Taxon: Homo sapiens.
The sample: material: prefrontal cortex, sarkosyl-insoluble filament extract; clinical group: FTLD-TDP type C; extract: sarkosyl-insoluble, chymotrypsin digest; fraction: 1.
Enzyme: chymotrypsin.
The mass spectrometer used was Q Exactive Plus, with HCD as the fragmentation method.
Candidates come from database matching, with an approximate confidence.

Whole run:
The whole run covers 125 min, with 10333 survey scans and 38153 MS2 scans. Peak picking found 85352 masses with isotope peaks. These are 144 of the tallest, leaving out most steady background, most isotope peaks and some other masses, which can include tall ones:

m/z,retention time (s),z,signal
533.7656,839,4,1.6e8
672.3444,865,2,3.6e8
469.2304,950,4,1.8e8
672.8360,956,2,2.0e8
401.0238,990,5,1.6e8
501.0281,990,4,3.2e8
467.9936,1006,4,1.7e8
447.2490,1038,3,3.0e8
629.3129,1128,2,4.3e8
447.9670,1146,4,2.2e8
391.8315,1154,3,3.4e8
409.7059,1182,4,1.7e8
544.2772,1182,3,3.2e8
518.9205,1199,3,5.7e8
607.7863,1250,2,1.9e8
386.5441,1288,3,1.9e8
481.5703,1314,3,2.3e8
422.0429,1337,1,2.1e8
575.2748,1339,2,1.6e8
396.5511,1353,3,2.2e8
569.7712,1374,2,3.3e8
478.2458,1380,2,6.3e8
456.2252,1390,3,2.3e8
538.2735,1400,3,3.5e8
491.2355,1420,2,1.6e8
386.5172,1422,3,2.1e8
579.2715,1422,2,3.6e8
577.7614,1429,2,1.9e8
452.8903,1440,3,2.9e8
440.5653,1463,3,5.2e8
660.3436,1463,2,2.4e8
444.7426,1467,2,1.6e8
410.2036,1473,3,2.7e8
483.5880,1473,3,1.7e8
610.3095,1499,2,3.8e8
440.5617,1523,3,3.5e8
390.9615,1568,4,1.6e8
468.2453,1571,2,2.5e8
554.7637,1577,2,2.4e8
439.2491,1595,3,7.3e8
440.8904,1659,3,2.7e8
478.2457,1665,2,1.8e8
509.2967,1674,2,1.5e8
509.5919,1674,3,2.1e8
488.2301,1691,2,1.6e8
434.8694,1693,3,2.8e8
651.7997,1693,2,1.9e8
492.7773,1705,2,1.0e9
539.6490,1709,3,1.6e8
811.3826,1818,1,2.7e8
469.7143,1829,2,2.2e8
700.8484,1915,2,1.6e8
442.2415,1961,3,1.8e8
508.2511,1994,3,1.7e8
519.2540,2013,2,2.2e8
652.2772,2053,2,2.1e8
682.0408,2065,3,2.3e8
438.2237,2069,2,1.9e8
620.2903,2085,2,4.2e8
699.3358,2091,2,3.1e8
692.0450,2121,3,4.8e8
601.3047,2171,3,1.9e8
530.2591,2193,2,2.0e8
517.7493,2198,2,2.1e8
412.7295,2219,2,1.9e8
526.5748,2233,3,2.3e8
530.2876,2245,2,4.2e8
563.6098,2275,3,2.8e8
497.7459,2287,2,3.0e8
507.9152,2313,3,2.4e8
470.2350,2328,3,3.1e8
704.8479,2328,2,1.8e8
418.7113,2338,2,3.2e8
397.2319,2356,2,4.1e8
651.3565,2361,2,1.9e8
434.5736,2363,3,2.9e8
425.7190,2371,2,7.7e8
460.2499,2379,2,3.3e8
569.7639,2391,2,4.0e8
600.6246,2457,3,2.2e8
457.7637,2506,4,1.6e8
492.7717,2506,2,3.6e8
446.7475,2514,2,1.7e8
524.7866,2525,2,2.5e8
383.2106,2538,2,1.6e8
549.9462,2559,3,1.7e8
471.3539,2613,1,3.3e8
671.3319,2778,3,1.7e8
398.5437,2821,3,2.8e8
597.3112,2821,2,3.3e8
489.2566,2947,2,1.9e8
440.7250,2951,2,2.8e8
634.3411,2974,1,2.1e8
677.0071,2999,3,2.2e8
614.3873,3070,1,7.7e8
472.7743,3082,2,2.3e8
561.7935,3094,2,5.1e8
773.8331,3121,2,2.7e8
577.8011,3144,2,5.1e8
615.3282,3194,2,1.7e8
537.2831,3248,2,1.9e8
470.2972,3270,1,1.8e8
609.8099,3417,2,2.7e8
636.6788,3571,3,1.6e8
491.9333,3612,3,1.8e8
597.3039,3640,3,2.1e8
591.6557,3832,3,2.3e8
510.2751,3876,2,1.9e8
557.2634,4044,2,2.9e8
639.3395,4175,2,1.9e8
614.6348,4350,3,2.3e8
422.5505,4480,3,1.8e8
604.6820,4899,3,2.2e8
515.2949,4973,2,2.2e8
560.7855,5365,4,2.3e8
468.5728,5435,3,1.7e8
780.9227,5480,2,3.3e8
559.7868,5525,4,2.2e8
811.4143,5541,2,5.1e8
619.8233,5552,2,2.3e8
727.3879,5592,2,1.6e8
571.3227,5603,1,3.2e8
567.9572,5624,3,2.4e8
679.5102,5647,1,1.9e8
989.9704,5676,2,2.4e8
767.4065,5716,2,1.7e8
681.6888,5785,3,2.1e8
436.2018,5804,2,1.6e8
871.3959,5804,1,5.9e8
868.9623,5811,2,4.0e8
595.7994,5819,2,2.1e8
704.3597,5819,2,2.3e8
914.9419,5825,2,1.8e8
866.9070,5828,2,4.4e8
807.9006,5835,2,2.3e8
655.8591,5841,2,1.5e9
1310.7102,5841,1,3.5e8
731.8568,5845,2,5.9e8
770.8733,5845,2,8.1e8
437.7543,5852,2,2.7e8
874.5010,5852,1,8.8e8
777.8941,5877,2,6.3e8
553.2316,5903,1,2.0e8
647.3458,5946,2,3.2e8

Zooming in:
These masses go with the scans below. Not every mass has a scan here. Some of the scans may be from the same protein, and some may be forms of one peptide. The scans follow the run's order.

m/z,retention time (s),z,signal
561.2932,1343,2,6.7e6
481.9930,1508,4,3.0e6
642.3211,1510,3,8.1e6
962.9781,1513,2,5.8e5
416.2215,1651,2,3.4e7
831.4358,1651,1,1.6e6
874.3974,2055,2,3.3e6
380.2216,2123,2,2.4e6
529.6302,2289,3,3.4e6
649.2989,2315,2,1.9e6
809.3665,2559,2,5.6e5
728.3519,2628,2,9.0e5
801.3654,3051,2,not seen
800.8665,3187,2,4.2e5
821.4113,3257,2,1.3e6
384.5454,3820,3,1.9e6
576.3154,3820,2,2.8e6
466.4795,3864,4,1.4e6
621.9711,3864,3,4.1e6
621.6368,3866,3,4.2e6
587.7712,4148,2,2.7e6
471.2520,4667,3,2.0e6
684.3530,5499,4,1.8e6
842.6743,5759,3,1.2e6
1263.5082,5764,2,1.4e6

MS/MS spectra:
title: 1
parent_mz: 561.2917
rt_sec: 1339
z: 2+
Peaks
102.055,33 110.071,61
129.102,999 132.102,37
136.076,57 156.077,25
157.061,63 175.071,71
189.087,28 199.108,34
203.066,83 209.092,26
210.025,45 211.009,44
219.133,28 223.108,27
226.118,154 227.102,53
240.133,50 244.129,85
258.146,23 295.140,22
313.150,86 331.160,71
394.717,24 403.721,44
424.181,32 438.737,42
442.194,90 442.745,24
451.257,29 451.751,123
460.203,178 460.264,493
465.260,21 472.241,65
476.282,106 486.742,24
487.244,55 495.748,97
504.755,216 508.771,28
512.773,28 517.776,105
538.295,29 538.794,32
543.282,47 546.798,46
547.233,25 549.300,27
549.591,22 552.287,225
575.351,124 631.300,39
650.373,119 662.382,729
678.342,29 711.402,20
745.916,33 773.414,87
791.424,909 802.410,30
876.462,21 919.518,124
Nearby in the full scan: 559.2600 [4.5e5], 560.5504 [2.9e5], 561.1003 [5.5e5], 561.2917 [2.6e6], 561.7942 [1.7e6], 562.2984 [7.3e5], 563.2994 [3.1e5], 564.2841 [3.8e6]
Identified fragments:
132.10 y1+ +L
219.13 y2+ +S
476.28 y4+ +RT
575.35 y5+ +V
662.38 y6+ +S
791.42 y7+ +E
919.52 y8+ +K
460.26 y8++
517.78 y9++ +D
203.07 b2+ +SD
331.16 b3+ +K
460.20 b4+ +E
547.23 b5+ +S
802.41 b7+ +VR
495.75 b9++ +TS
773.41 y7-H2O+
451.26 y8-H2O++
451.75 y8-NH3++
508.77 y9-H2O++
313.15 b3-H2O+
442.19 b4-H2O+
486.74 b9-H2O++
175.07 a2+
552.29 p-H2O++
189.09 int(TS)
240.13 int(KE-H2O)
244.13 int(DK)
258.15 int(KE)
102.06 imm E
Candidate peptides:
  SDKESVRTSL - 99%
Source protein: Polyadenylate-binding protein 2 (PABPN1, Q86U42) (or a close relative)

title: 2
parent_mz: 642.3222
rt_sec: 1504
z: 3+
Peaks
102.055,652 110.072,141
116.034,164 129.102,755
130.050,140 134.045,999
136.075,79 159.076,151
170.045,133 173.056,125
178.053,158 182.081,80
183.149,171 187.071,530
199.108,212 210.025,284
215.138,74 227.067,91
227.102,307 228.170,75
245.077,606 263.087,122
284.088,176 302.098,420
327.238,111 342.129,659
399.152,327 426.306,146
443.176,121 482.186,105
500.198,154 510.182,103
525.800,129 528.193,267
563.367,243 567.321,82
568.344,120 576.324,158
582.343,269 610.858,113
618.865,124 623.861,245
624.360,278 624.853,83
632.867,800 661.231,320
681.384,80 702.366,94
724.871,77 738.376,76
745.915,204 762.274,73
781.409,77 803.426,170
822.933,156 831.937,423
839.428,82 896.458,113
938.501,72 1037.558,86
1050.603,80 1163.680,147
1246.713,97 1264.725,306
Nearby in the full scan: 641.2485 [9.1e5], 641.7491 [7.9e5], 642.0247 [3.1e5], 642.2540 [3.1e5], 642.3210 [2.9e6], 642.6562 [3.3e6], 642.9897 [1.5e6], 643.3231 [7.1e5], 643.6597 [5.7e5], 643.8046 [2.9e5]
Identified fragments:
134.05 y1+ +D
263.09 y2+ +E
661.23 y6+
762.27 y7+ +T
228.17 b2+ +KV
327.24 b3+ +V
426.31 b4+ +V
563.37 b5+ +H
1050.60 b9+
525.80 b9++
1163.68 b10+ +I
582.34 b10++
1264.73 b11+ +T
632.87 b11++
681.38 b12++ +P
745.92 b13++ +E
803.43 b14++ +D
831.94 b15++ +G
896.46 b16++ +E
116.03 y1-H2O+
245.08 y2-H2O+
302.10 y3-H2O+
1246.71 b11-H2O+
623.86 b11-H2O++
624.36 b11-NH3++
822.93 b15-H2O++
159.08 int(GE-CO)
173.06 int(DG)
187.07 int(GE)
199.11 int(TP)
215.14 int(IT)
227.10 int(PE)
342.13 int(PED)
399.15 int(PEDG)
443.18 int(TPED)
528.19 int(PEDGE)
102.06 imm E
110.07 imm H
Candidate peptides:
  KVVVHKETEITPEDGED - 99%
Source protein: Band 4.1-like protein 3 (EPB41L3, Q9Y2J2)

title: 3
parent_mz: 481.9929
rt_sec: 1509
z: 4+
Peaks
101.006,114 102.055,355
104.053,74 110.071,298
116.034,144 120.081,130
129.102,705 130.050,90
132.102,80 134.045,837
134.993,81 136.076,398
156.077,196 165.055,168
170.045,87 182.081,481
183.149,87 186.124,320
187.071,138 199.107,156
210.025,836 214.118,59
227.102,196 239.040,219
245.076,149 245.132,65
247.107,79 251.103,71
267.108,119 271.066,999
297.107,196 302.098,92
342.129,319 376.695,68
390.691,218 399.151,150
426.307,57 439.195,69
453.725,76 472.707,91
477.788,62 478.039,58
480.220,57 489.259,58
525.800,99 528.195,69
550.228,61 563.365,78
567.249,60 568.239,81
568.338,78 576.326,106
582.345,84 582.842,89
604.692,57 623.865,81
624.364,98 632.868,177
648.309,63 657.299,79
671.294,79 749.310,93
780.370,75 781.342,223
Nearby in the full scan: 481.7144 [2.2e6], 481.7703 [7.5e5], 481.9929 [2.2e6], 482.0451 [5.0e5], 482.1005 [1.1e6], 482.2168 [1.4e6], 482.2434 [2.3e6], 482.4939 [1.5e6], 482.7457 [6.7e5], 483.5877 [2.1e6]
Same neutral mass as scan 2, in a different charge state and at about the same time. Recurring here: that scan's b4+, b5+, b9++, b10++, b11++ and y1+.
Identified fragments:
134.05 y1+ +D
426.31 b4+
563.37 b5+ +H
525.80 b9++
582.35 b10++ +I
632.87 b11++ +T
116.03 y1-H2O+
245.08 y2-H2O+
302.10 y3-H2O+
623.87 b11-H2O++
102.06 imm E
110.07 imm H
582.84 b10++ isotope
624.36 b11-H2O++ isotope
Candidate peptides:
  KVVVHKETEITPEDGED - 90%
Source protein: Band 4.1-like protein 3 (EPB41L3, Q9Y2J2)

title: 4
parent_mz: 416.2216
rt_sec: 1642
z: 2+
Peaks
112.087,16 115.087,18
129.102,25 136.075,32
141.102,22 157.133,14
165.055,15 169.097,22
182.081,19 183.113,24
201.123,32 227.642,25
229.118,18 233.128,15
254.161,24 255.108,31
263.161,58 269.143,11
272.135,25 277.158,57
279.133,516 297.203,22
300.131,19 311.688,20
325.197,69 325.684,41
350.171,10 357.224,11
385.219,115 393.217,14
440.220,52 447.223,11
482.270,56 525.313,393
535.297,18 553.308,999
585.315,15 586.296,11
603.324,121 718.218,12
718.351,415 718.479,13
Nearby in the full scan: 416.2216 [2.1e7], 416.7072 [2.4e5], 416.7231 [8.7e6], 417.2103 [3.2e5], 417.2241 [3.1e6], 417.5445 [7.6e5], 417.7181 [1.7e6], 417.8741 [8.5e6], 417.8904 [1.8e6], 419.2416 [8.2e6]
Identified fragments:
182.08 y1+ +Y
279.13 y2+ +P
350.17 y3+ +A
447.22 y4+ +P
603.32 y5+ +R
718.35 y6+ +D
229.12 b2+ +ID
385.22 b3+ +R
482.27 b4+ +P
553.31 b5+ +A
277.16 b5++
325.68 b6++ +P
586.30 y5-NH3+
233.13 b4-NH3++
535.30 b5-H2O+
201.12 a2+
357.22 a3+
525.31 a5+
141.10 int(PA-CO)
169.10 int(PA)
254.16 int(RP)
272.14 int(DR)
325.20 int(RPA)
112.09 imm R-NH3
136.08 imm Y
Candidate peptides:
  IDRPAPY - 99%
Source protein: Band 4.1-like protein 3 (EPB41L3, Q9Y2J2)

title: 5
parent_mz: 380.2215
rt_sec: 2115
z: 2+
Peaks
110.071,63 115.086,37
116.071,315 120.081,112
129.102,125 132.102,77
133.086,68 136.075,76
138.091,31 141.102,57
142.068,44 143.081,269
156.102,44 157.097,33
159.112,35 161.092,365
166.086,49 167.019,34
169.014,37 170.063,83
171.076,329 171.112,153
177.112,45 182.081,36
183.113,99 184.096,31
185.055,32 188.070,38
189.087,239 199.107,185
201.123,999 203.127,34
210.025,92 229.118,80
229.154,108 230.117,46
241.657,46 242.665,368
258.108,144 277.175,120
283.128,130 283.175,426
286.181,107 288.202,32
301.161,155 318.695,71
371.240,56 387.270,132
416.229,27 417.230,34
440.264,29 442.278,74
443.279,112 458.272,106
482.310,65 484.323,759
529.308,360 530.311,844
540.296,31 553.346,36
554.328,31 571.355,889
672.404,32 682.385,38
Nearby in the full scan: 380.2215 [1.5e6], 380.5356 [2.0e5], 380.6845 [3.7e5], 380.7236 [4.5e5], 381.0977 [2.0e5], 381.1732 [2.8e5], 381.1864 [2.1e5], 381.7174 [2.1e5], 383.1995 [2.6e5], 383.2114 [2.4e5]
Identified fragments:
132.10 y1+ +L
288.20 y2+ +R
387.27 y3+ +V
484.32 y4+ +P
242.67 y4++
571.36 y5+ +S
286.18 y5++
672.40 y6+ +T
189.09 b2+ +ST
553.35 y5-H2O+
554.33 y5-NH3+
277.18 y5-H2O++
171.08 b2-H2O+
258.11 b3-H2O+
161.09 a2+
440.26 int(SPVR)
Candidate peptides:
  STSPVRL - 99%
Source protein: Band 4.1-like protein 3 (EPB41L3, Q9Y2J2)

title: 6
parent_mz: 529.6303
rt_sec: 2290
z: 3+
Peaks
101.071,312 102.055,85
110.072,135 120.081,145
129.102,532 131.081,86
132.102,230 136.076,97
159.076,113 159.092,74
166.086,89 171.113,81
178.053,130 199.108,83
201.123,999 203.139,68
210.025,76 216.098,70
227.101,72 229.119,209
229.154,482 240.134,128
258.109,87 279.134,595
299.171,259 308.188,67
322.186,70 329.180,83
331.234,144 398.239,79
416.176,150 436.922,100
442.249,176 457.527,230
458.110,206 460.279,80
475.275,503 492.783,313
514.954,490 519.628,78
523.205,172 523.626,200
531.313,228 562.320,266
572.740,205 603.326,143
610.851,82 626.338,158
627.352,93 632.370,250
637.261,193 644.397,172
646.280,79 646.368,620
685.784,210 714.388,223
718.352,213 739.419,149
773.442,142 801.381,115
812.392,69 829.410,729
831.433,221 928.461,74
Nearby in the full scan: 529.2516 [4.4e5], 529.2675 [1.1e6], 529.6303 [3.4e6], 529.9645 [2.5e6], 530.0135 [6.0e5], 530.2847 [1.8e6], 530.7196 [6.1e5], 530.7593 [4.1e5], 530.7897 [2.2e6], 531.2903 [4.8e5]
Relative to scan 4, this peptide measures about 755.44 Da heavier. Recurring here: that scan's y2+, y5+ and y6+.
Identified fragments:
279.13 y2+ +PY
603.33 y5+ +RPA
718.35 y6+ +D
831.43 y7+ +I
322.19 b6++
492.78 b9++ +LID
626.34 b6-NH3+
739.42 b7-NH3+
562.32 b10-NH3++
610.85 b11-NH3++
646.37 b12-NH3++
523.63 p-H2O+++
136.08 imm Y
Candidate peptides:
  TRRASALIDRPAPY - 90%
Source protein: Band 4.1-like protein 3 (EPB41L3, Q9Y2J2)

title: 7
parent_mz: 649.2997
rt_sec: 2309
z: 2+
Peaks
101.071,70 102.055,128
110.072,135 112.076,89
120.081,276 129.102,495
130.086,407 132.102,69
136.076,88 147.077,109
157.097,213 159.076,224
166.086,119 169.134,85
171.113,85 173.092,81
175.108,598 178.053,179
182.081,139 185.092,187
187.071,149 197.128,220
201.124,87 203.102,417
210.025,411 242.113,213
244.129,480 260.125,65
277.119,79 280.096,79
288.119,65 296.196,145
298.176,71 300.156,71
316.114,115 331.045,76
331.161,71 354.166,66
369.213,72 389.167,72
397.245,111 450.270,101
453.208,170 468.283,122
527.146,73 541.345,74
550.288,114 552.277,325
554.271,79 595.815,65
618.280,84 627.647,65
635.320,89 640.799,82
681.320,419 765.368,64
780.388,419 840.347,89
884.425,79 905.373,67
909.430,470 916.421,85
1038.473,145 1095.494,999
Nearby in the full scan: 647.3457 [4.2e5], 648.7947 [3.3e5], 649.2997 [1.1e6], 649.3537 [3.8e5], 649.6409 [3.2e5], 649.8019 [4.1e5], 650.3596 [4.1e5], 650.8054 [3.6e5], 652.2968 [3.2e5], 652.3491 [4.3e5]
Identified fragments:
182.08 y1+ +Y
453.21 y3+ +RD
552.28 y4+ +V
681.32 y5+ +E
780.39 y6+ +V
909.43 y7+ +E
1038.47 y8+ +E
1095.49 y9+ +G
203.10 b2+ +TT
260.13 b3+ +G
389.17 b4+ +E
185.09 b2-H2O+
242.11 b3-H2O+
175.11 a2+
159.08 int(TG)
187.07 int(GE)
288.12 int(TGE)
316.11 int(GEE)
102.06 imm E
136.08 imm Y
Candidate peptides:
  TTGEEVEVRDY - 99%
Source protein: ATP-dependent RNA helicase SUPV3L1, mitochondrial (SUPV3L1, Q8IYB8)

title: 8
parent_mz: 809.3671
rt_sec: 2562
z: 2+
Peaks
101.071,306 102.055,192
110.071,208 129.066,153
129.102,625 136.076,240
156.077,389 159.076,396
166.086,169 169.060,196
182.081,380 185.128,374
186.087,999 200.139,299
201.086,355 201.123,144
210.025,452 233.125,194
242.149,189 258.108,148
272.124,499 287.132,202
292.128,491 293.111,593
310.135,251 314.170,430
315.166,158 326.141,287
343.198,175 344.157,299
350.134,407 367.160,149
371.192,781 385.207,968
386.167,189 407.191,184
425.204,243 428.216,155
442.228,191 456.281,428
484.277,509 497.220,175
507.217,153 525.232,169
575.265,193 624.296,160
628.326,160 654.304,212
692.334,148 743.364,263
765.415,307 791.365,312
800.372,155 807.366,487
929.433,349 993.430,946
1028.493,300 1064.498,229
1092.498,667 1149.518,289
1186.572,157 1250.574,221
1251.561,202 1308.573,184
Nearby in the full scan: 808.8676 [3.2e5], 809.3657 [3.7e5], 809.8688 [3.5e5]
Identified fragments:
182.08 y1+ +Y
310.14 y2+ +Q
367.16 y3+ +G
525.23 y5+ +GT
624.30 y6+ +V
692.33 b6+
807.37 b7+ +D
993.43 b9+ +GE
497.22 b9++
1092.50 b10+ +V
1149.52 b11+ +G
575.27 b11++
1250.57 b12+ +T
654.30 b13++ +G
292.13 y2-H2O+
293.11 y2-NH3+
350.13 y3-NH3+
507.22 y5-H2O+
272.12 b3-CH4SO+
743.36 b7-CH4SO+
929.43 b9-CH4SO+
1028.49 b10-CH4SO+
1186.57 b12-CH4SO+
1064.50 a10+
287.13 int(TGQ)
315.17 int(VGTG)
344.16 int(GTGQ)
101.07 imm Q
102.06 imm E
136.08 imm Y
Candidate peptides:
  TM(ox)SRSLDGEVGTGQY as its M+1 isotope - 99%
Source protein: Band 4.1-like protein 3 (EPB41L3, Q9Y2J2)

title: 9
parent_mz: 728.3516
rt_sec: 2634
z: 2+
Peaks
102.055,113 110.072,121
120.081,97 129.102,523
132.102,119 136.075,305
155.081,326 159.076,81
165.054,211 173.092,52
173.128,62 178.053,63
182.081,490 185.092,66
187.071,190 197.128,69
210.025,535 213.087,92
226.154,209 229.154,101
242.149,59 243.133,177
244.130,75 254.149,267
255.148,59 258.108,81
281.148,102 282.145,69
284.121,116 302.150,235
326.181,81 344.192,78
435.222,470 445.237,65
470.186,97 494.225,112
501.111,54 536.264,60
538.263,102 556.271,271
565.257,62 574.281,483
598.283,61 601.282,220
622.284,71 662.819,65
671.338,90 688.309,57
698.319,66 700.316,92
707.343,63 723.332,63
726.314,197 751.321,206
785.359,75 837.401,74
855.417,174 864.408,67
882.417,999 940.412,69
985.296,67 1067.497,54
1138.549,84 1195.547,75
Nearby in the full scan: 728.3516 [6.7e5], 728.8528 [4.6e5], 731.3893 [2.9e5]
Identified fragments:
132.10 y1+ +L
601.28 y6+
688.31 y7+ +S
785.36 y8+ +P
882.42 y9+ +P
344.19 b4+
445.24 b5+ +T
574.28 b6+ +E
671.34 b7+ +P
855.42 b9+ +PS
1067.50 b11+ +PD
1138.55 b12+ +A
1195.55 b13+ +G
598.28 b13++
243.13 y2-H2O+
864.41 y9-H2O+
255.15 b3-H2O+
326.18 b4-H2O+
556.27 b6-H2O+
837.40 b9-H2O+
258.11 int(AGE)
282.15 int(PPS)
284.12 int(PDA)
470.19 int(PDAGE)
494.23 int(PPSPD)
565.26 int(PPSPDA)
102.06 imm E
Candidate peptides:
  GSKATEPPSPDAGEL - 99%
Source protein: ATP-dependent RNA helicase SUPV3L1, mitochondrial (SUPV3L1, Q8IYB8)

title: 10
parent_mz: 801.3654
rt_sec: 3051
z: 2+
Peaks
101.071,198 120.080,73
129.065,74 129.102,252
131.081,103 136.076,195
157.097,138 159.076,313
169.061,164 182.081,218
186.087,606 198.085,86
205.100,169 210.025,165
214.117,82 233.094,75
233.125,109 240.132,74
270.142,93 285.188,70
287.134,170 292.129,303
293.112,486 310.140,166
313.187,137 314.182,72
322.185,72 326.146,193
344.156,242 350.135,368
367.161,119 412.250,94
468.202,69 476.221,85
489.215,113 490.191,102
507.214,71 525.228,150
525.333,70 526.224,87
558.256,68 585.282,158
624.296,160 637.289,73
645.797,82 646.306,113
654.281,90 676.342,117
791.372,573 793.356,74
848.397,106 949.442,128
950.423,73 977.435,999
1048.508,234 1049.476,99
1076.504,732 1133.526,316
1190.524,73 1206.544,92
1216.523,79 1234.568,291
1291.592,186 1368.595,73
Identified fragments:
182.08 y1+ +Y
310.14 y2+ +Q
367.16 y3+ +G
468.20 y4+ +T
525.23 y5+ +G
624.30 y6+ +V
233.09 b2+ +TM
476.22 b4+ +SR
676.34 b6+ +SL
791.37 b7+ +D
848.40 b8+ +G
977.44 b9+ +E
489.22 b9++
1076.50 b10+ +V
1133.53 b11+ +G
1234.57 b12+ +T
1291.59 b13+ +G
646.31 b13++
293.11 y2-NH3+
350.14 y3-NH3+
507.21 y5-H2O+
558.26 b11-H2O++
637.29 b13-H2O++
205.10 a2+
292.13 a3+
949.44 a9+
1048.51 a10+
129.10 int(VG-CO)
131.08 int(GT-CO)
157.10 int(VG)
159.08 int(GT)
186.09 int(GQ)
287.13 int(TGQ)
344.16 int(GTGQ)
101.07 imm Q
136.08 imm Y
Candidate peptides:
  TMSRSLDGEVGTGQY as its M+1 isotope - 99%
Source protein: Band 4.1-like protein 3 (EPB41L3, Q9Y2J2)

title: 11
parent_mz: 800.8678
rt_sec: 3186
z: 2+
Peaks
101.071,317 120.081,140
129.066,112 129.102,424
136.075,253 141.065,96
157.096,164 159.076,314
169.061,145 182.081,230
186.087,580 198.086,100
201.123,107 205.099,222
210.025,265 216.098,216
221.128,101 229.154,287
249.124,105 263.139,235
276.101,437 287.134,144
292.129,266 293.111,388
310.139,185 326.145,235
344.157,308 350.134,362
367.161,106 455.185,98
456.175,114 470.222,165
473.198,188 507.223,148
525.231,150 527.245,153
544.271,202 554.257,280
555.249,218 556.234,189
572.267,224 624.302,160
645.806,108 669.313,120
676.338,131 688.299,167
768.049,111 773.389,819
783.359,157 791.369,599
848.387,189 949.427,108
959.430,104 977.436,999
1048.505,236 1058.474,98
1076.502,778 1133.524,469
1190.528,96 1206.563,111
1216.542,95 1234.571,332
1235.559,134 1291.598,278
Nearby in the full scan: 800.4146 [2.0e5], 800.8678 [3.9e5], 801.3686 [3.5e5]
Identified fragments:
182.08 y1+ +Y
310.14 y2+ +Q
367.16 y3+ +G
525.23 y5+ +GT
624.30 y6+ +V
676.34 b6+
791.37 b7+ +D
848.39 b8+ +G
977.44 b9+ +E
1076.50 b10+ +V
1133.52 b11+ +G
1234.57 b12+ +T
1291.60 b13+ +G
293.11 y2-NH3+
350.13 y3-NH3+
507.22 y5-H2O+
959.43 b9-H2O+
205.10 a2+
292.13 a3+
1048.51 a10+
129.10 int(VG-CO)
141.07 int(GT-H2O)
157.10 int(VG)
159.08 int(GT)
186.09 int(GQ)
198.09 int(GTG-H2O)
201.12 int(SL)
216.10 int(GTG)
287.13 int(TGQ)
344.16 int(GTGQ)
101.07 imm Q
136.08 imm Y
Candidate peptides:
  TMSRSLDGEVGTGQY - 99%
Source protein: Band 4.1-like protein 3 (EPB41L3, Q9Y2J2)

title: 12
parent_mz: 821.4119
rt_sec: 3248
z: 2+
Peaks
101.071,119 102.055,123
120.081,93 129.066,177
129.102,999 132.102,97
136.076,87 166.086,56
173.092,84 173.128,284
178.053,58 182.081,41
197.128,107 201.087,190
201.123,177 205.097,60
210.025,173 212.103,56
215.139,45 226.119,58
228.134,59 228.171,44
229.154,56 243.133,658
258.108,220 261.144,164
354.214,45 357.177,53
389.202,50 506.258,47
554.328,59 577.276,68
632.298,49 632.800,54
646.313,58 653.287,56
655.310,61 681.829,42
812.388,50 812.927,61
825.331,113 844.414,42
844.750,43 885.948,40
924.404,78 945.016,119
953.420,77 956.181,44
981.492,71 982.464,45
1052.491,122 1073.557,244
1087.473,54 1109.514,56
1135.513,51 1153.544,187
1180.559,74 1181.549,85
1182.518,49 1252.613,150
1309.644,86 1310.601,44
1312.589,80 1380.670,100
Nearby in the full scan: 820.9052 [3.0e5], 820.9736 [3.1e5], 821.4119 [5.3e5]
Identified fragments:
132.10 y1+ +L
261.14 y2+ +E
389.20 y4+ +GA
1312.59 y14+
201.12 b2+ +TV
554.33 b5+ +KPQ
981.49 b10+
1153.54 b12+ +GD
577.28 b12++
1252.61 b13+ +V
1309.64 b14+ +G
1380.67 b15+ +A
243.13 y2-H2O+
646.31 b14-H2O++
681.83 b15-H2O++
173.13 a2+
812.39 p-NH3++
228.13 int(VGA)
258.11 int(GAE)
354.21 int(KPQ)
357.18 int(VGAE)
101.07 imm Q
102.06 imm E
Candidate peptides:
  TVKPQGPSADGDVGAEL as its M+1 isotope - 99%
Source protein: ATP-dependent RNA helicase SUPV3L1, mitochondrial (SUPV3L1, Q8IYB8)

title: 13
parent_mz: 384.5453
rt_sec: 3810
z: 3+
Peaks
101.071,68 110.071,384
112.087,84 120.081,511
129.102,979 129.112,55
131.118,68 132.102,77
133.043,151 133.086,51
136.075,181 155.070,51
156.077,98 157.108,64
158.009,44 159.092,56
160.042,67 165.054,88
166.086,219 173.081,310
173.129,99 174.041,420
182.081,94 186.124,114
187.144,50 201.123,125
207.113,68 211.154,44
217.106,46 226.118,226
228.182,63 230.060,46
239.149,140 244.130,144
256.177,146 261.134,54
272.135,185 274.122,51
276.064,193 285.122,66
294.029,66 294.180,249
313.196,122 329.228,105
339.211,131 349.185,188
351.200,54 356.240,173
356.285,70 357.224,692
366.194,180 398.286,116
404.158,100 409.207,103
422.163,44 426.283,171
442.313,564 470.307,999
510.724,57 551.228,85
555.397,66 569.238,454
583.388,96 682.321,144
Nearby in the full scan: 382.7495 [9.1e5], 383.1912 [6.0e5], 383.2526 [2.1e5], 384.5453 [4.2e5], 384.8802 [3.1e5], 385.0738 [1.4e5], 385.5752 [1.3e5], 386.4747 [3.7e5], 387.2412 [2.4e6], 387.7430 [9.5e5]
Identified fragments:
166.09 y1+ +F
294.18 y2+ +K
409.21 y3+ +D
569.24 y4+ +C(cam)
285.12 y4++
682.32 y5+ +L
256.18 b2+ +RV
357.22 b3+ +T
470.31 b4+ +I
583.39 b5+ +L
551.23 y4-H2O+
239.15 b2-NH3+
120.08 b2-NH3++
339.21 b3-H2O+
129.11 a1+
228.18 a2+
329.23 a3+
442.31 a4+
555.40 a5+
404.16 int(C(cam)DK)
112.09 imm R-NH3
133.04 imm C(cam)
Candidate peptides:
  RVTILC(cam)DKF - 99%
Source protein: Polyadenylate-binding protein 2 (PABPN1, Q86U42) (or a close relative)

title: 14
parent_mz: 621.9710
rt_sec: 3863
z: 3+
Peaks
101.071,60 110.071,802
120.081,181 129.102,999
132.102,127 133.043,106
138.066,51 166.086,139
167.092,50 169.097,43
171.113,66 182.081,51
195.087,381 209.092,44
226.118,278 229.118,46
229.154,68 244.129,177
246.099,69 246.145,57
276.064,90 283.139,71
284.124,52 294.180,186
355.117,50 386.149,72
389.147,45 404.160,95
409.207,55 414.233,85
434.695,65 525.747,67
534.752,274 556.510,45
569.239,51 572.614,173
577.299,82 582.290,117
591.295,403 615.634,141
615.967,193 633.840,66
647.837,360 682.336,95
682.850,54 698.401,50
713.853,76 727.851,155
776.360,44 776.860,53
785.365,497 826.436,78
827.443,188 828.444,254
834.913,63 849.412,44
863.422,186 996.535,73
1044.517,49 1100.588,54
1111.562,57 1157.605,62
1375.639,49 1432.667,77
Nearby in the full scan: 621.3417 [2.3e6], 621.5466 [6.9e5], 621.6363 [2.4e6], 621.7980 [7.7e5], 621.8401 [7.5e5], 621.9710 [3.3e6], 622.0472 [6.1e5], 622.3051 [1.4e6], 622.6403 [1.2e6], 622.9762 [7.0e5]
Identified fragments:
166.09 y1+ +F
294.18 y2+ +K
409.21 y3+ +D
569.24 y4+ +C(cam)
834.91 y14++
863.42 y15++ +G
195.09 b2+ +HG
355.12 b3+ +C(cam)
434.70 b8++
534.75 b10++ +VT
591.30 b11++ +I
647.84 b12++ +L
727.85 b13++ +C(cam)
785.37 b14++ +D
849.41 b15++ +K
525.75 b10-H2O++
582.29 b11-H2O++
776.36 b14-H2O++
167.09 a2+
615.63 p-H2O+++
615.97 p-NH3+++
244.13 int(DK)
276.06 int(C(cam)D)
389.15 int(LC(cam)D)
404.16 int(C(cam)DK)
110.07 imm H
120.08 imm F
133.04 imm C(cam)
776.86 b14-H2O++ isotope
Candidate peptides:
  HGC(cam)GSVNRVTILC(cam)DKF as its M+1 isotope - 99%
Source protein: Polyadenylate-binding protein 2 (PABPN1, Q86U42) (or a close relative)

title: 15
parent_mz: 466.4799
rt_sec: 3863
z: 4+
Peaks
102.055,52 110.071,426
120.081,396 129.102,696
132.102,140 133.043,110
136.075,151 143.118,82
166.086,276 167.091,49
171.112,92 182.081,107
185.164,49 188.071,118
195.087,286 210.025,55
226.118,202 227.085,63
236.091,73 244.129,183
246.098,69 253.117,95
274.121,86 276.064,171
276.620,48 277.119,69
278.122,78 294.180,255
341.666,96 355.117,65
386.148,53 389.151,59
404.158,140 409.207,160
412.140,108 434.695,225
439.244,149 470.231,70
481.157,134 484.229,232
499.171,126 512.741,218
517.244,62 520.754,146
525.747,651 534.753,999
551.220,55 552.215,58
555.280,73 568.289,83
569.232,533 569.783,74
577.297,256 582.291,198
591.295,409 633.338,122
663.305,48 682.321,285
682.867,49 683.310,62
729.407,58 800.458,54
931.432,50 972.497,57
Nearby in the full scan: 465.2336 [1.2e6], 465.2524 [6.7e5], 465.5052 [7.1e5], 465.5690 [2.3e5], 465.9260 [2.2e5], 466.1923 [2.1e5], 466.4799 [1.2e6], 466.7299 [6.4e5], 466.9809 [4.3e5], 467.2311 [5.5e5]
Against scan 13, the neutral mass is about 711.28 Da heavier. Recurring here: that scan's y1+, y2+, y3+, y4+ and y5+.
Identified fragments:
166.09 y1+ +F
294.18 y2+ +K
409.21 y3+ +D
569.23 y4+ +C(cam)
682.32 y5+ +L
341.67 y5++
633.34 y10++
682.87 y11++ +V
195.09 b2+ +HG
355.12 b3+ +C(cam)
412.14 b4+ +G
499.17 b5+ +S
434.70 b8++ +VNR
484.23 b9++ +V
534.75 b10++ +T
591.30 b11++ +I
552.22 y4-NH3+
481.16 b5-H2O+
525.75 b10-H2O++
582.29 b11-H2O++
167.09 a2+
244.13 int(DK)
274.12 int(LC(cam))
276.06 int(C(cam)D)
389.15 int(LC(cam)D)
404.16 int(C(cam)DK)
517.24 int(LC(cam)DK)
110.07 imm H
120.08 imm F
133.04 imm C(cam)
Candidate peptides:
  HGC(cam)GSVNRVTILC(cam)DKF - 99%
Source protein: Polyadenylate-binding protein 2 (PABPN1, Q86U42) (or a close relative)

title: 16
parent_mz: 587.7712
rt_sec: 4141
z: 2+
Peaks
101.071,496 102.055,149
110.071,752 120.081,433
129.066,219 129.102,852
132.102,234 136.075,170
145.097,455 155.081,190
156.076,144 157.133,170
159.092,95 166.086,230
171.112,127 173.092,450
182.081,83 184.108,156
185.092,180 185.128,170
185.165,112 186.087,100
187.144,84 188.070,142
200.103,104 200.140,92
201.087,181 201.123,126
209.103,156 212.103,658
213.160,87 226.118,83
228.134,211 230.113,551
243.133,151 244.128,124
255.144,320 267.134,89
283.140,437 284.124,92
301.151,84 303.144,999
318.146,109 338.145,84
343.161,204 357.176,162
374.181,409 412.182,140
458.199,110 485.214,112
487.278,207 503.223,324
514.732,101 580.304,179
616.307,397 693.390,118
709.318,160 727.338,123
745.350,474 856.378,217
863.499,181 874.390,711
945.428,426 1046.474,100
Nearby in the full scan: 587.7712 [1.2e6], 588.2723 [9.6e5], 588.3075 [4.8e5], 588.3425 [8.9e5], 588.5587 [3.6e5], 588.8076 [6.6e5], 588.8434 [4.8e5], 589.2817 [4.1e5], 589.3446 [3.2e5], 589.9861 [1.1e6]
Identified fragments:
166.09 y1+ +F
303.14 y2+ +H
374.18 y3+ +A
503.22 y4+ +E
616.31 y5+ +L
745.35 y6+ +E
874.39 y7+ +E
945.43 y8+ +A
1046.47 y9+ +T
129.07 b2+ +GA
230.11 b3+ +T
301.15 b4+ +A
485.21 y4-H2O+
727.34 y6-H2O+
856.38 y7-H2O+
514.73 y9-H2O++
212.10 b3-H2O+
283.14 b4-H2O+
412.18 b5-H2O+
101.07 a2+
145.10 int(AT-CO)
155.08 int(AT-H2O)
173.09 int(AT)
201.09 int(AE)
209.10 int(AH)
226.12 int(ATA-H2O)
243.13 int(EL)
244.13 int(ATA)
338.15 int(EAH)
102.06 imm E
110.07 imm H
120.08 imm F
Candidate peptides:
  GATAEELEAHF - 99%
Source protein: Polyadenylate-binding protein 2 (PABPN1, Q86U42) (or a close relative)

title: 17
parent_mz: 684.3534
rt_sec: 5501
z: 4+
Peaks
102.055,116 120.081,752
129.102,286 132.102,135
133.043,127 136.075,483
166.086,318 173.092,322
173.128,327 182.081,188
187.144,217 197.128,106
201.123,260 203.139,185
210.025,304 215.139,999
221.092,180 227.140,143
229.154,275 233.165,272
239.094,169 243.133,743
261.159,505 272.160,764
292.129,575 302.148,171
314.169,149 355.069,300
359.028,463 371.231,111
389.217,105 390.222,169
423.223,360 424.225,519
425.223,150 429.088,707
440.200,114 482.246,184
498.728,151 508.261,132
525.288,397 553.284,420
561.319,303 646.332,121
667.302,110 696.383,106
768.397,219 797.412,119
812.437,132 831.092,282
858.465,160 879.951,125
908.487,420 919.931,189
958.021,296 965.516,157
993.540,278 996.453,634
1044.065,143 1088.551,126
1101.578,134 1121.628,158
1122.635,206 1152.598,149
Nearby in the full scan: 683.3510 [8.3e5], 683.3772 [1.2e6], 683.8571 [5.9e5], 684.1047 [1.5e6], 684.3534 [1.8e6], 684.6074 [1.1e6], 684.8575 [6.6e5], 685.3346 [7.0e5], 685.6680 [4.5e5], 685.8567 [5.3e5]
Identified fragments:
132.10 y1+ +L
908.49 y15++
958.02 y16++ +V
993.54 y17++ +A
1044.07 y18++ +T
696.38 y18+++
1101.58 y19++ +D
768.40 y20+++ +T
797.41 y21+++ +S
831.09 y22+++ +T
243.13 b2+ +LE
215.14 a2+
272.16 int(TAV)
102.06 imm E
Candidate peptides:
  LETSTDTAVTNEWEKRLSTSPVRL as its M+1 isotope - 90%
Source protein: Band 4.1-like protein 3 (EPB41L3, Q9Y2J2)

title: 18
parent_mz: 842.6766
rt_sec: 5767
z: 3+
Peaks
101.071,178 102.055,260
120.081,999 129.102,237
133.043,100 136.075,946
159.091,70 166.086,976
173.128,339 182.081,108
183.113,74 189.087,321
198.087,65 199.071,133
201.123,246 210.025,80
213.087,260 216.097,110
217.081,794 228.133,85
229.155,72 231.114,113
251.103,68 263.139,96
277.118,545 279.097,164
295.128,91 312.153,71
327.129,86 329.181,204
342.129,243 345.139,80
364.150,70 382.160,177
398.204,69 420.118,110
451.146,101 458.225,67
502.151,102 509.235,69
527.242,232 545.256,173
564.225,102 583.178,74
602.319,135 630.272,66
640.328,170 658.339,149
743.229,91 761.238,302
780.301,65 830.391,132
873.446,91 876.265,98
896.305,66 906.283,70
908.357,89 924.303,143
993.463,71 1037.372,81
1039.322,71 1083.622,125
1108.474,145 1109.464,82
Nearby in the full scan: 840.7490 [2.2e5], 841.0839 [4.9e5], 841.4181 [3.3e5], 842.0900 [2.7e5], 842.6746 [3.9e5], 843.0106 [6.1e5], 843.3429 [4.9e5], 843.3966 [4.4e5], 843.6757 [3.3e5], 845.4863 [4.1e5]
Identified fragments:
166.09 y1+ +F
295.13 y2+ +E
382.16 y3+ +S
201.12 b2+ +TV
329.18 b3+ +Q
545.26 b5+ +SE
658.34 b6+ +L
830.39 b8+ +GD
1108.47 b10+ +YD
277.12 y2-H2O+
364.15 y3-H2O+
183.11 b2-H2O+
312.15 b3-NH3+
398.20 b4-H2O+
527.24 b5-H2O+
640.33 b6-H2O+
173.13 a2+
189.09 int(SE-CO)
198.09 int(QS-H2O)
199.07 int(SE-H2O)
213.09 int(DP)
216.10 int(QS)
217.08 int(SE)
228.13 int(VQ)
251.10 int(DY-CO)
279.10 int(DY)
327.13 int(QSE-H2O)
342.13 int(PDE)
345.14 int(QSE)
420.12 int(C(cam)GSD)
451.15 int(GDYD)
458.23 int(QSEL)
101.07 imm Q
102.06 imm E
120.08 imm F
133.04 imm C(cam)
136.08 imm Y
Candidate peptides:
  TVQSELGDYDPDEC(cam)GSDYISEF - 90%
Source protein: Band 4.1-like protein 3 (EPB41L3, Q9Y2J2)

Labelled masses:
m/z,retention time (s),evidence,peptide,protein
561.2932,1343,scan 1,SDKESVRTSL,PABPN1 (or a close relative)
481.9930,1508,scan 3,KVVVHKETEITPEDGED,EPB41L3
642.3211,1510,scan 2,KVVVHKETEITPEDGED,EPB41L3
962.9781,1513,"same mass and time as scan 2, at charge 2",KVVVHKETEITPEDGED,EPB41L3
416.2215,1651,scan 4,IDRPAPY,EPB41L3
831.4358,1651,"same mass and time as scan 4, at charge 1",IDRPAPY,EPB41L3
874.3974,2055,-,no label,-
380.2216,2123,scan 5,STSPVRL,EPB41L3
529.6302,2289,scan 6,TRRASALIDRPAPY,EPB41L3
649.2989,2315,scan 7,TTGEEVEVRDY,SUPV3L1
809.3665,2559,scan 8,TM(ox)SRSLDGEVGTGQY as its M+1 isotope,EPB41L3
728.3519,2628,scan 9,GSKATEPPSPDAGEL,SUPV3L1
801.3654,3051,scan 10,TMSRSLDGEVGTGQY as its M+1 isotope,EPB41L3
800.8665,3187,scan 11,TMSRSLDGEVGTGQY,EPB41L3
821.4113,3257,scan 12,TVKPQGPSADGDVGAEL as its M+1 isotope,SUPV3L1
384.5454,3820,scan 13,RVTILC(cam)DKF,PABPN1 (or a close relative)
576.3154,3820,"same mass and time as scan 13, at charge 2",RVTILC(cam)DKF,PABPN1 (or a close relative)
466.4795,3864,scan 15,HGC(cam)GSVNRVTILC(cam)DKF,PABPN1 (or a close relative)
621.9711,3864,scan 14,HGC(cam)GSVNRVTILC(cam)DKF as its M+1 isotope,PABPN1 (or a close relative)
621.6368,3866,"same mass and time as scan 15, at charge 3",HGC(cam)GSVNRVTILC(cam)DKF,PABPN1 (or a close relative)
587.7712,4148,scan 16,GATAEELEAHF,PABPN1 (or a close relative)
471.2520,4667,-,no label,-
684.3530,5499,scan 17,LETSTDTAVTNEWEKRLSTSPVRL as its M+1 isotope,EPB41L3
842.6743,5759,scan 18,TVQSELGDYDPDEC(cam)GSDYISEF,EPB41L3
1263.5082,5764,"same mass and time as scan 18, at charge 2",TVQSELGDYDPDEC(cam)GSDYISEF,EPB41L3

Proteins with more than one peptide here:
- Scans 1, 13, 14, 15 and 16: 4 peptides of Polyadenylate-binding protein 2 (PABPN1, Q86U42). These scans cover residues 182-208 and 221-230 of its 306 residues. Each could also come from a close relative.
- Scans 2, 3, 4, 5, 6, 8, 10, 11, 17 and 18: 7 peptides of Band 4.1-like protein 3 (EPB41L3, Q9Y2J2). These scans cover residues 232-253, 416-429, 439-453, 743-766 and 1071-1087 of its 1087 residues.
- Scans 7, 9 and 12: 3 peptides of ATP-dependent RNA helicase SUPV3L1, mitochondrial (SUPV3L1, Q8IYB8). These scans cover residues 68-84, 335-345 and 717-731 of its 786 residues.